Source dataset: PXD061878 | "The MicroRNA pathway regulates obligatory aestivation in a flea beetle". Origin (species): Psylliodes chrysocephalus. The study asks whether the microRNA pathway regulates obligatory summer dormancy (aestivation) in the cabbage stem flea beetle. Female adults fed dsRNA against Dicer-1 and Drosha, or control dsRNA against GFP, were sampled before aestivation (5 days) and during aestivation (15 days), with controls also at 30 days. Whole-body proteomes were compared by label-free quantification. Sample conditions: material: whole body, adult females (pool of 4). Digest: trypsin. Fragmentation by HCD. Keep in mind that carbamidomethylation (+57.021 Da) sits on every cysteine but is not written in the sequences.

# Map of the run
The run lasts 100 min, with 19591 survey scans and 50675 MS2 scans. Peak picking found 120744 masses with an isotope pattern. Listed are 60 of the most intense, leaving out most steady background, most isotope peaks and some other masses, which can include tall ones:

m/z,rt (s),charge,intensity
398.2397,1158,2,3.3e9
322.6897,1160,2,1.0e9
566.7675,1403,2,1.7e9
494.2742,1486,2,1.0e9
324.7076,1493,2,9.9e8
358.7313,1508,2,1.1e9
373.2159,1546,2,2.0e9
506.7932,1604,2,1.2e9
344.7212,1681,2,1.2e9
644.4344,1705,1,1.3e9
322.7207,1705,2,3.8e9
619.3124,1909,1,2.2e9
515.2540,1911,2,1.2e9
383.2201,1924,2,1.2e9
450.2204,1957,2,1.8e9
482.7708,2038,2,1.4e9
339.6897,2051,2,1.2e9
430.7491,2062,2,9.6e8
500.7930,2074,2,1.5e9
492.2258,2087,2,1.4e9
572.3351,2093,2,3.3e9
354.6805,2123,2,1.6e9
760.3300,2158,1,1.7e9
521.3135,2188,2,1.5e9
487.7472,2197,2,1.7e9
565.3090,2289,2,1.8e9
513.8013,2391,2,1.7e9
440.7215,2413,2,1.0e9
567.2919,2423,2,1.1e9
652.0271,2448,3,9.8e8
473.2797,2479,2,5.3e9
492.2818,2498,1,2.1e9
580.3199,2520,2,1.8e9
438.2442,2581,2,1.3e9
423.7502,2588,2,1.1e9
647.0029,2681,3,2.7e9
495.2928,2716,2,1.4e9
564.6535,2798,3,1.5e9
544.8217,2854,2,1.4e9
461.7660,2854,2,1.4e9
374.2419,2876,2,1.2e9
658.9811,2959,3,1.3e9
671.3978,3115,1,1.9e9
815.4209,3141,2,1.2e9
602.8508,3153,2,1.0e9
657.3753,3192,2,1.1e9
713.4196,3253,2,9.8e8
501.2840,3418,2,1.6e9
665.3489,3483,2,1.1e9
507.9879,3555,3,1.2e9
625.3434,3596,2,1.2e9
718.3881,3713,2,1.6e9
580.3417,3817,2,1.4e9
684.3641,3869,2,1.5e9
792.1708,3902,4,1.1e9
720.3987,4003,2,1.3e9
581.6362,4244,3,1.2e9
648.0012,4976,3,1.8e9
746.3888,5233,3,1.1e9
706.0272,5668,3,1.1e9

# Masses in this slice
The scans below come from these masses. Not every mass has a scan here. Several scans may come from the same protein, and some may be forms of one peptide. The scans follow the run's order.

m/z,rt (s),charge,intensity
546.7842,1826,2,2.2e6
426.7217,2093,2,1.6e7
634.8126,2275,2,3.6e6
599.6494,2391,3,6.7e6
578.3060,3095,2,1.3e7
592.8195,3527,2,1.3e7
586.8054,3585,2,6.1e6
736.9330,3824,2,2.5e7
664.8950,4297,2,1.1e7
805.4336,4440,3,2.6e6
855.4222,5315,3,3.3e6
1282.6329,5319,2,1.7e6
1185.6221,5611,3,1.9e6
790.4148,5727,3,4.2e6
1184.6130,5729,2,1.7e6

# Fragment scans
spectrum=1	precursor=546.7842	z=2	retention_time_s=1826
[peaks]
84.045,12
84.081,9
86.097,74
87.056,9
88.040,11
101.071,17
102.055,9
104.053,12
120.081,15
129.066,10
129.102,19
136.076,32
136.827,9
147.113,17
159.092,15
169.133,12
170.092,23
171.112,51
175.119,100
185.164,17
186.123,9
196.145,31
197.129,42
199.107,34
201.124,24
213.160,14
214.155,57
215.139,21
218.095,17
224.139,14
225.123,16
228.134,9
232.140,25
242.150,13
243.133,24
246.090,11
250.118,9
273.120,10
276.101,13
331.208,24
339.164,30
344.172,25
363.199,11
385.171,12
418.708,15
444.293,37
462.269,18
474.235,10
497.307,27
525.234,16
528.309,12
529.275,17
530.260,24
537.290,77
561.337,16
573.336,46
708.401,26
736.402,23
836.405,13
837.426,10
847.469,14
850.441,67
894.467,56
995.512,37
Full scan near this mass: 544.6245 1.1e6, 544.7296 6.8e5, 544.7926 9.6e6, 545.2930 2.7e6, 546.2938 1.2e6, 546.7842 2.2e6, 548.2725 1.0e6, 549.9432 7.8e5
Putative peptide: NMGAVMTQLK (0.35)
Protein: Uncharacterized protein (PSYICH_LOCUS3538, A0A9P0G9Z9), if the peptide is right
Matched peaks:
ion	m/z
y1	147.113
y8	847.469
b2	246.090
y1-H2O	129.102
a1	87.056
a2	218.095
imm. Q-NH3	84.045
imm. K-NH3	84.081
imm. L/I	86.097
imm. Q	101.071
imm. M	104.053
Further peaks fit a co-eluting peptide: QINYEIVGR (2+), giving y1 175.119, y2 232.140, b2 242.150, y3 331.208, y4 444.293, y5 573.336, y6 736.402, y7 850.441

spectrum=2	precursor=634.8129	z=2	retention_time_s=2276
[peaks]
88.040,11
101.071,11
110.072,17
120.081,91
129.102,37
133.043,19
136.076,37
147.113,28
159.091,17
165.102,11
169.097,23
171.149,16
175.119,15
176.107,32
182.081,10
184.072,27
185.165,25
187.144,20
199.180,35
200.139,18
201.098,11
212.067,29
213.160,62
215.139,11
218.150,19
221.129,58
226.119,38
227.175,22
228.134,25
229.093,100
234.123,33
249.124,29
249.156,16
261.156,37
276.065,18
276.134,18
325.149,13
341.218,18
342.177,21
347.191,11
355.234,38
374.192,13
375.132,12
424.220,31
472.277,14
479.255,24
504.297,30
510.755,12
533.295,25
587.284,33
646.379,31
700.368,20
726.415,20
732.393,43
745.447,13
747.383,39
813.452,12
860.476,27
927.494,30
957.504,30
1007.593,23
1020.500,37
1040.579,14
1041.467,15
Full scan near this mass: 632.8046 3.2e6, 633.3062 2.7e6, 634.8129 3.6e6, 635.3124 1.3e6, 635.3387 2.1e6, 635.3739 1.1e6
Putative peptide: FTCDVLSVEAK (0.99)
Protein: Invertebrate defensins family profile domain-containing protein (PSYICH_LOCUS8881, A0A9P0CYZ1)
Matched peaks:
ion	m/z
y1	147.113
y2	218.150
y3	347.191
y5	533.295
y6	646.379
y7	745.447
y8	860.476
y9	1020.500
y9^2+	510.755
b2	249.124
y1-H2O	129.102
y2-H2O	200.139
a2	221.129
int. CDV	375.132
imm. D	88.040
imm. F	120.081
imm. C(cam)	133.043

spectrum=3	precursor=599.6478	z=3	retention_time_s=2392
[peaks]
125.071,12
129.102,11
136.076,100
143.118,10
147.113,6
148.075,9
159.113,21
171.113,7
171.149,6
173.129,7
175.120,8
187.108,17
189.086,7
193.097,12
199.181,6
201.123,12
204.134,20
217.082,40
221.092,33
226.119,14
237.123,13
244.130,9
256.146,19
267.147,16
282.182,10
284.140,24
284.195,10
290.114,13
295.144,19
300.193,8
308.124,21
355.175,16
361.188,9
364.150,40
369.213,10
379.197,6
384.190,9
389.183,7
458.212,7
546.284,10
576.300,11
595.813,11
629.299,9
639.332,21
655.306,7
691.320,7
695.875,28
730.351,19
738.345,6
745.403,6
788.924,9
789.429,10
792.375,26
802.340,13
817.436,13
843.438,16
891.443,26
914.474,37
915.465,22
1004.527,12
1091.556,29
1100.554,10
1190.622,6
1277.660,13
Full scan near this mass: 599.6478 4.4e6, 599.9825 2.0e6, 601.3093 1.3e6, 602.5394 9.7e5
Putative peptide: YGSVLSVSIVTDKEN[+0.9840]GK (0.98)
Protein: RRM domain-containing protein (PSYICH_LOCUS10035, A0A9P0D0J8)
Matched peaks:
ion	m/z
y1	147.113
y2	204.134
y5	576.300
y6	691.320
y7	792.375
y8	891.443
y9	1004.527
y10	1091.556
y10^2+	546.284
y11	1190.622
y11^2+	595.813
y12	1277.660
y12^2+	639.332
y13^2+	695.875
y14^2+	745.403
y15^2+	788.924
y16^2+	817.436
b2	221.092
b3	308.124
y1-H2O	129.102
y2-NH3	187.108
b3-H2O	290.114
b4-H2O	389.183
a2	193.097
int. LS-CO	173.129
int. TD-CO	189.086
int. LS	201.123
int. TD	217.082
int. DK	244.130
int. SVL-H2O	282.182
int. SVL	300.193
imm. Y	136.076
y15^2+ isotope	789.429

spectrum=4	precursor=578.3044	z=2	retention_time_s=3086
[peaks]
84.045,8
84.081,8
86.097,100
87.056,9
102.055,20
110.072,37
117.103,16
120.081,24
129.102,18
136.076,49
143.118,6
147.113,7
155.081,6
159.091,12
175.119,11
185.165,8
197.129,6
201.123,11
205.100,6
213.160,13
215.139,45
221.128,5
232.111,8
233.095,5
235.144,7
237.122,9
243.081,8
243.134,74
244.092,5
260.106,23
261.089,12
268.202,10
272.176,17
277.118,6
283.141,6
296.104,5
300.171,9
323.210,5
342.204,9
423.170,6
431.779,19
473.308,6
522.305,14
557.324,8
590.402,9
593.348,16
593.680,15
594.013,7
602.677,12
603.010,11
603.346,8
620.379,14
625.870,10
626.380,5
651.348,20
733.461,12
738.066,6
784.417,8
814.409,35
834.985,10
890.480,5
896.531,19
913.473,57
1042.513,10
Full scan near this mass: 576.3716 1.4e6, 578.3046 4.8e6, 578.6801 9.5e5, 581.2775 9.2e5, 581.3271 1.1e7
Putative peptide: IEVYESIFR (0.99)
Protein: Tryptophan 2,3-dioxygenase (PSYICH_LOCUS4994, A0A9P0GBP3)
Matched peaks:
ion	m/z
y1	175.119
y4	522.305
y5	651.348
y6	814.409
y7	913.473
y8	1042.513
b2	243.134
b3	342.204
a2	215.139
int. SI	201.123
imm. E-H2O	84.045
imm. L/I	86.097
imm. E	102.055
imm. F	120.081
imm. Y	136.076
Further peaks fit a co-eluting peptide: VCYIFGGIVK (2+), giving y1 147.113, b2 260.106, b3 423.170, y5 473.308, y6 620.379, y7 733.461

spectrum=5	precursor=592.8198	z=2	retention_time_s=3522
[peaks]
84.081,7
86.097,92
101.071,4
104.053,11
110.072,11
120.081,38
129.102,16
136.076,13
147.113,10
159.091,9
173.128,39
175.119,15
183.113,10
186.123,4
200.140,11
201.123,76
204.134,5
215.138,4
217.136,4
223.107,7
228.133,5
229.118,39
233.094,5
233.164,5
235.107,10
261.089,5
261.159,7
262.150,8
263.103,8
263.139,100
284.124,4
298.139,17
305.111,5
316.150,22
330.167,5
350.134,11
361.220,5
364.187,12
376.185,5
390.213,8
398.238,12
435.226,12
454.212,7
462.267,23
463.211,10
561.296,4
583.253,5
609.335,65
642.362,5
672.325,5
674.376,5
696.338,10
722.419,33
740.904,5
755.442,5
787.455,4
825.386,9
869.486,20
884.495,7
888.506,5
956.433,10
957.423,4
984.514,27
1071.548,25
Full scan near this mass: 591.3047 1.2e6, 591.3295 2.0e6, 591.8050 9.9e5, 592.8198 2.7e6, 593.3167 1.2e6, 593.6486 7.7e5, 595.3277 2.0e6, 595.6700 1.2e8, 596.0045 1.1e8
Putative peptide: LSDFLFTVSR (0.99)
Protein: Corrinoid adenosyltransferase MMAB (PSYICH_LOCUS1513, A0A9P0CIX7)
Matched peaks:
ion	m/z
y1	175.119
y2	262.150
y3	361.220
y4	462.267
y5	609.335
y6	722.419
y7	869.486
y8	984.514
y9	1071.548
b2	201.123
b3	316.150
b2-H2O	183.113
b3-H2O	298.139
a2	173.128
int. FL-CO	233.164
int. DF-CO	235.107
int. FL	261.159
int. DF	263.103
int. SDF	350.134
int. DFL	376.185
int. FTVS	435.226
imm. L/I	86.097
imm. F	120.081

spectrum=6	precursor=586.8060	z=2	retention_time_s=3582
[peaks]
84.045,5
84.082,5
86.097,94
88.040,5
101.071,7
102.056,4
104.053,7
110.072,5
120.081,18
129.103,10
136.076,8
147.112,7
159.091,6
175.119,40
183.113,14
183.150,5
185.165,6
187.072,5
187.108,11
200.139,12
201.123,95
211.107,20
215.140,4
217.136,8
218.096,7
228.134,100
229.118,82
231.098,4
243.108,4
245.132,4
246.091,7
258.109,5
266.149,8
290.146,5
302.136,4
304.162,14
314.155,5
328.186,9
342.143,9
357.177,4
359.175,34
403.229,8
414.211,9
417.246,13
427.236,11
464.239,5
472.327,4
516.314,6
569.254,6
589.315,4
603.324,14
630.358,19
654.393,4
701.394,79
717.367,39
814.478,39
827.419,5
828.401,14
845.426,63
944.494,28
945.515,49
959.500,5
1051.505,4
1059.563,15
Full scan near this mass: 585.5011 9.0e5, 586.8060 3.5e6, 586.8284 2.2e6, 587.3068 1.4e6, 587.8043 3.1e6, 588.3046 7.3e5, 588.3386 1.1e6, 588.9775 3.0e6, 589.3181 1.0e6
Putative peptide: DLVQNWLER (0.99)
Protein: Tryptophan 2,3-dioxygenase (PSYICH_LOCUS4994, A0A9P0GBP3)
Matched peaks:
ion	m/z
y1	175.119
y2	304.162
y3	417.246
y4	603.324
y5	717.367
y6	845.426
y7	944.494
b2	229.118
b3	328.186
y6-H2O	827.419
y6-NH3	828.401
y6-H2O^2+	414.211
y7-NH3^2+	464.239
b2-H2O	211.107
a1	88.040
a2	201.123
int. QN	243.108
imm. E-H2O	84.045
imm. L/I	86.097
imm. Q	101.071
imm. E	102.056
imm. W	159.091
Further peaks fit a co-eluting peptide: INMIANLLDR (2+), giving b2 228.134, y2 290.146, b3 359.175, y3 403.229, y4 516.314, y5 630.358, y6 701.394, y7 814.478, y8 945.515, y9 1059.563

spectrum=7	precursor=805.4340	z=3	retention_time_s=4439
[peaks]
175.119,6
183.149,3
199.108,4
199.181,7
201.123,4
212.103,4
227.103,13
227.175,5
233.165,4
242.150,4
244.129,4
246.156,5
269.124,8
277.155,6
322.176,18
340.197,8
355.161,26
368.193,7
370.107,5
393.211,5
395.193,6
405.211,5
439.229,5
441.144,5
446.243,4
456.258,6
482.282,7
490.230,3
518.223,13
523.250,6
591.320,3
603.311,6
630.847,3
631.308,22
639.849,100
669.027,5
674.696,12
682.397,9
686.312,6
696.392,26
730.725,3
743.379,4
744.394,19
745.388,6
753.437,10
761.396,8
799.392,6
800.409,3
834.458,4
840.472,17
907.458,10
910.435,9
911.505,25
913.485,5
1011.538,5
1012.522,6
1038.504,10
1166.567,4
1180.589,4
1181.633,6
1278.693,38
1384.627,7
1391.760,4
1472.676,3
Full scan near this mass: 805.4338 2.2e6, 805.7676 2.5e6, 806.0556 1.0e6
Putative peptide: [-17.0265]-QLPAPEQYIIPGGGVASASLHVAR (0.99)
Protein: Corrinoid adenosyltransferase MMAB (PSYICH_LOCUS1513, A0A9P0CIX7)
Matched peaks:
ion	m/z
y1	175.119
y2	246.156
y4	482.282
y6	682.397
y7	753.437
y8	840.472
y9	911.505
y9^2+	456.258
y13	1181.633
y13^2+	591.320
y14	1278.693
y14^2+	639.849
y15	1391.760
y15^2+	696.392
y17^2+	834.458
y20^2+	1011.538
y22^3+	730.725
b3	322.176
b4	393.211
b8	910.435
y14-H2O^2+	630.847
int. PE-CO	199.108
int. II-CO	199.181
int. SL	201.123
int. PGG	212.103
int. PE	227.103
int. II	227.175
int. PGGG	269.124
int. YI	277.155
int. PEQ	355.161
int. PGGGV	368.193
int. PAPE	395.193
int. QYI	405.211
int. PGGGVA	439.229
int. PEQY	518.223
int. PAPEQ	523.250
int. PEQYI	631.308
int. PAPEQY	686.312
int. PEQYII	744.394

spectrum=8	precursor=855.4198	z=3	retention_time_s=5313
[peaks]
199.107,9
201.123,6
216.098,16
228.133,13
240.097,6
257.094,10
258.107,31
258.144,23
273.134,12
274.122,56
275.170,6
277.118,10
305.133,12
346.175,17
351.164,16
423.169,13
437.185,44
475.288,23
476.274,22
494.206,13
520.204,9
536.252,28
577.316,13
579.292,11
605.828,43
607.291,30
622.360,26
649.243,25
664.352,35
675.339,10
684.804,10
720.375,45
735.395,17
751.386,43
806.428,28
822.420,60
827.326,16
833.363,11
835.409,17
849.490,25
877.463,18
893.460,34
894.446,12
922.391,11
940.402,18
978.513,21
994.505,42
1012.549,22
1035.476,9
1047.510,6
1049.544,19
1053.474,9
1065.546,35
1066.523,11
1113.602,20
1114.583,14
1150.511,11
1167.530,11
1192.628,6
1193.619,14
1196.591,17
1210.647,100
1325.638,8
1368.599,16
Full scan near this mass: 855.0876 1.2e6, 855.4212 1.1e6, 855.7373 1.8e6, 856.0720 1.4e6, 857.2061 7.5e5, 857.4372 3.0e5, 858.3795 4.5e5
Putative peptide: TGGYEGFDLLNWPTYNLFSLQK picked at isotope +1 (0.95)
Protein: UDP-glucuronosyltransferase (PSYICH_LOCUS2953, A0A9P0CLC4)
Matched peaks:
ion	m/z
y2	275.170
y4	475.288
y5	622.360
y7	849.490
y8	1012.549
y9	1113.602
y10	1210.647
y10^2+	605.828
b3	216.098
b8	827.326
b9	940.402
b10	1053.474
b11	1167.530
y2-NH3	258.144
y10-H2O	1192.628
y10-NH3	1193.619
b9-H2O	922.391
b10-H2O	1035.476
b11-NH3	1150.511

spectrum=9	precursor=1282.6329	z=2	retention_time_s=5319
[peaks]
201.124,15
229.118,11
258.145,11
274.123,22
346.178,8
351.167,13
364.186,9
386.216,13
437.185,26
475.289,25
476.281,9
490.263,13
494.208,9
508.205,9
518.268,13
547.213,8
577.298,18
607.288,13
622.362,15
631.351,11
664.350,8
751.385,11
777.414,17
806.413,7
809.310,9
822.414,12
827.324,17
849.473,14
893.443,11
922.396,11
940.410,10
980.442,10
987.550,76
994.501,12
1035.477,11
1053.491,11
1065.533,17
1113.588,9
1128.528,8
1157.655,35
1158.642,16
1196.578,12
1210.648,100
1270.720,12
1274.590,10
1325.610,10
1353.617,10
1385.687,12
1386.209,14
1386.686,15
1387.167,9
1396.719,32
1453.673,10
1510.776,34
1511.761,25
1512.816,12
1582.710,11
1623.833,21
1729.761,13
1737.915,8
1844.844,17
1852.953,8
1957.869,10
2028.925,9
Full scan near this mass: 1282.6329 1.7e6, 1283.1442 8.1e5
Putative peptide: TGGYEGFDLLNWPTYNLFSLQK picked at isotope +1 (0.90)
Protein: UDP-glucuronosyltransferase (PSYICH_LOCUS2953, A0A9P0CLC4)
Matched peaks:
ion	m/z
y4	475.289
y5	622.362
y7	849.473
y9	1113.588
y10	1210.648
y11	1396.719
y12	1510.776
b5	508.205
b8	827.324
b9	940.410
b10	1053.491
b12	1353.617
y2-NH3	258.145
b6-H2O	547.213
b8-H2O	809.310
b9-H2O	922.396
b10-H2O	1035.477

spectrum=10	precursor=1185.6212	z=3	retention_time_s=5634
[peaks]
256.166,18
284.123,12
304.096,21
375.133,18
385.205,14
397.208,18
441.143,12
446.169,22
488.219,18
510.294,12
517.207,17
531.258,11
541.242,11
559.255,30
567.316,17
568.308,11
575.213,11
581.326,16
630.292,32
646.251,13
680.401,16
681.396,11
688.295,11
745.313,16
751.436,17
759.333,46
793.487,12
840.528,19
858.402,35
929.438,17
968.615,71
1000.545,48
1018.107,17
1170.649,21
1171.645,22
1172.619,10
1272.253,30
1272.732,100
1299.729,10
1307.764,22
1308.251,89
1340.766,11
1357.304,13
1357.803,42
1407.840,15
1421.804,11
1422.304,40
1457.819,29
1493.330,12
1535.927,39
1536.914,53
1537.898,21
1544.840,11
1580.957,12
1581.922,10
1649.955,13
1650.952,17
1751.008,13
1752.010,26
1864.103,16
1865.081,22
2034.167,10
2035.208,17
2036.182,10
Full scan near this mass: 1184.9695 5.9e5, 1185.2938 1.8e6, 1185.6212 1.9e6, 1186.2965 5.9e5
Putative peptide: not identified

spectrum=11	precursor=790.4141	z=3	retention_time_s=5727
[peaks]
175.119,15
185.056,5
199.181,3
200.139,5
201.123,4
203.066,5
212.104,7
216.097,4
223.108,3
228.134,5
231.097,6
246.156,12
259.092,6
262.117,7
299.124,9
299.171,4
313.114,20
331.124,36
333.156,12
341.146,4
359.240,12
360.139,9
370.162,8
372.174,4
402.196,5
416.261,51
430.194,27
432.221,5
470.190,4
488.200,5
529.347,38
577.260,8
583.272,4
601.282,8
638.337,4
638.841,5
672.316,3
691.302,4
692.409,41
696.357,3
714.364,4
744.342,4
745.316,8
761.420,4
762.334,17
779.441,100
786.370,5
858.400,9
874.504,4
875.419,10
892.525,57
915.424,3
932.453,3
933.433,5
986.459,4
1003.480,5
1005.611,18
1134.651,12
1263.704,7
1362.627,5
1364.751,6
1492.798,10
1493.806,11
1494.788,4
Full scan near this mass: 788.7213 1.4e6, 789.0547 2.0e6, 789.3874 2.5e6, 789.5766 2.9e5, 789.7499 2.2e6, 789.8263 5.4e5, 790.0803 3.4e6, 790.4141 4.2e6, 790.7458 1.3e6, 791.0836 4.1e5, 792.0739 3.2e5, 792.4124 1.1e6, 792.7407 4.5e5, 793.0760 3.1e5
Putative peptide: DSQVFNAIGATEELLSYIGLAR picked at isotope +2 (0.99)
Protein: Corrinoid adenosyltransferase MMAB (PSYICH_LOCUS1513, A0A9P0CIX7)
Matched peaks:
ion	m/z
y1	175.119
y2	246.156
y3	359.240
y4	416.261
y5	529.347
y6	692.409
y7	779.441
y8	892.525
y9	1005.611
y10	1134.651
y11	1263.704
y12	1364.751
y14	1492.798
b2	203.066
b3	331.124
b4	430.194
b5	577.260
b6	691.302
b7	762.334
b8	875.419
b9	932.453
b10	1003.480
b13	1362.627
b2-H2O	185.056
b3-H2O	313.114
b7-NH3	745.316
b8-NH3	858.400
b9-NH3	915.424
b10-NH3	986.459
a4	402.196
int. QV-CO	200.139
int. LS	201.123
int. SQ	216.097
int. QV	228.134
int. TE	231.097
int. EE	259.092
int. FN	262.117
int. NAI	299.171
int. FNA	333.156
int. TEE	360.139
int. EEL	372.174
int. VFNA	432.221
y14 isotope	1493.806

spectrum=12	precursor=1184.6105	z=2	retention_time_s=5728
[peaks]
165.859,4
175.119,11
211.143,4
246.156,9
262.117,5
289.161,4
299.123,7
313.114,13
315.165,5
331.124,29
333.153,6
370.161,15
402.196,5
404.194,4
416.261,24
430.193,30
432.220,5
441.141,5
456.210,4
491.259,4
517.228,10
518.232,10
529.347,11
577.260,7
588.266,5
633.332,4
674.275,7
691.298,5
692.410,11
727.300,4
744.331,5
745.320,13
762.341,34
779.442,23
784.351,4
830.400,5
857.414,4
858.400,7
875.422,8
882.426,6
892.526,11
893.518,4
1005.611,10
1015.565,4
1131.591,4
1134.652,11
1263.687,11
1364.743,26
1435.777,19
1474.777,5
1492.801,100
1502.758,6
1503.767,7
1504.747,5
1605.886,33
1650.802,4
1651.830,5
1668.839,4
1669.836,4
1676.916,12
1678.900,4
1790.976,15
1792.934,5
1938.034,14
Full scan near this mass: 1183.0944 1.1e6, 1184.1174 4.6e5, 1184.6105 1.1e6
Putative peptide: DSQVFNAIGATEELLSYIGLAR picked at isotope +1 (0.99)
Protein: Corrinoid adenosyltransferase MMAB (PSYICH_LOCUS1513, A0A9P0CIX7)
Matched peaks:
ion	m/z
y1	175.119
y2	246.156
y4	416.261
y5	529.347
y6	692.410
y7	779.442
y8	892.526
y9	1005.611
y10	1134.652
y11	1263.687
y12	1364.743
y13	1435.777
y14	1492.801
y15	1605.886
y16	1676.916
y17	1790.976
y18	1938.034
b3	331.124
b4	430.193
b5	577.260
b6	691.298
b7	762.341
b8	875.422
y14-H2O	1474.777
b3-H2O	313.114
b6-NH3	674.275
b7-H2O	744.331
b7-NH3	745.320
b8-H2O	857.414
b8-NH3	858.400
a4	402.196
int. FN	262.117
int. SQV	315.165
int. FNA	333.153

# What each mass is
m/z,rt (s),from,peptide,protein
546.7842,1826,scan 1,NMGAVMTQLK (only a guess),"Uncharacterized protein (A0A9P0G9Z9), if the peptide is right"
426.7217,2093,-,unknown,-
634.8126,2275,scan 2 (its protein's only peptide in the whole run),FTCDVLSVEAK,Invertebrate defensins family profile domain-containing protein (A0A9P0CYZ1) (rests on one peptide)
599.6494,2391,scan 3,YGSVLSVSIVTDKEN[+0.9840]GK,RRM domain-containing protein (A0A9P0D0J8)
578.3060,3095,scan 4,IEVYESIFR,"Tryptophan 2,3-dioxygenase (A0A9P0GBP3)"
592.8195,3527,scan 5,LSDFLFTVSR,Corrinoid adenosyltransferase MMAB (A0A9P0CIX7)
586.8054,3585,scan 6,DLVQNWLER,"Tryptophan 2,3-dioxygenase (A0A9P0GBP3)"
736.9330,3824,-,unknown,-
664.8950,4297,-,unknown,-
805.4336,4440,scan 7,[-17.0265]-QLPAPEQYIIPGGGVASASLHVAR,Corrinoid adenosyltransferase MMAB (A0A9P0CIX7)
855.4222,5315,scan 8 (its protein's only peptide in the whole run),TGGYEGFDLLNWPTYNLFSLQK picked at isotope +1,UDP-glucuronosyltransferase (A0A9P0CLC4) (rests on one peptide)
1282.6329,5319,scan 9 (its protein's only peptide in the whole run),TGGYEGFDLLNWPTYNLFSLQK picked at isotope +1,UDP-glucuronosyltransferase (A0A9P0CLC4) (rests on one peptide)
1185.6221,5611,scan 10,unknown,-
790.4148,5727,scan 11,DSQVFNAIGATEELLSYIGLAR picked at isotope +2,Corrinoid adenosyltransferase MMAB (A0A9P0CIX7)
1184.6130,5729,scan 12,DSQVFNAIGATEELLSYIGLAR picked at isotope +1,Corrinoid adenosyltransferase MMAB (A0A9P0CIX7)

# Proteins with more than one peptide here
- Scans 4 and 6: 2 peptides of Tryptophan 2,3-dioxygenase (PSYICH_LOCUS4994, A0A9P0GBP3). These scans cover residues 185-193 and 243-251 of its 399 residues.
- Scans 5, 7, 11 and 12: 3 peptides of Corrinoid adenosyltransferase MMAB (PSYICH_LOCUS1513, A0A9P0CIX7). These scans cover residues 63-84, 139-162 and 192-201 of its 225 residues.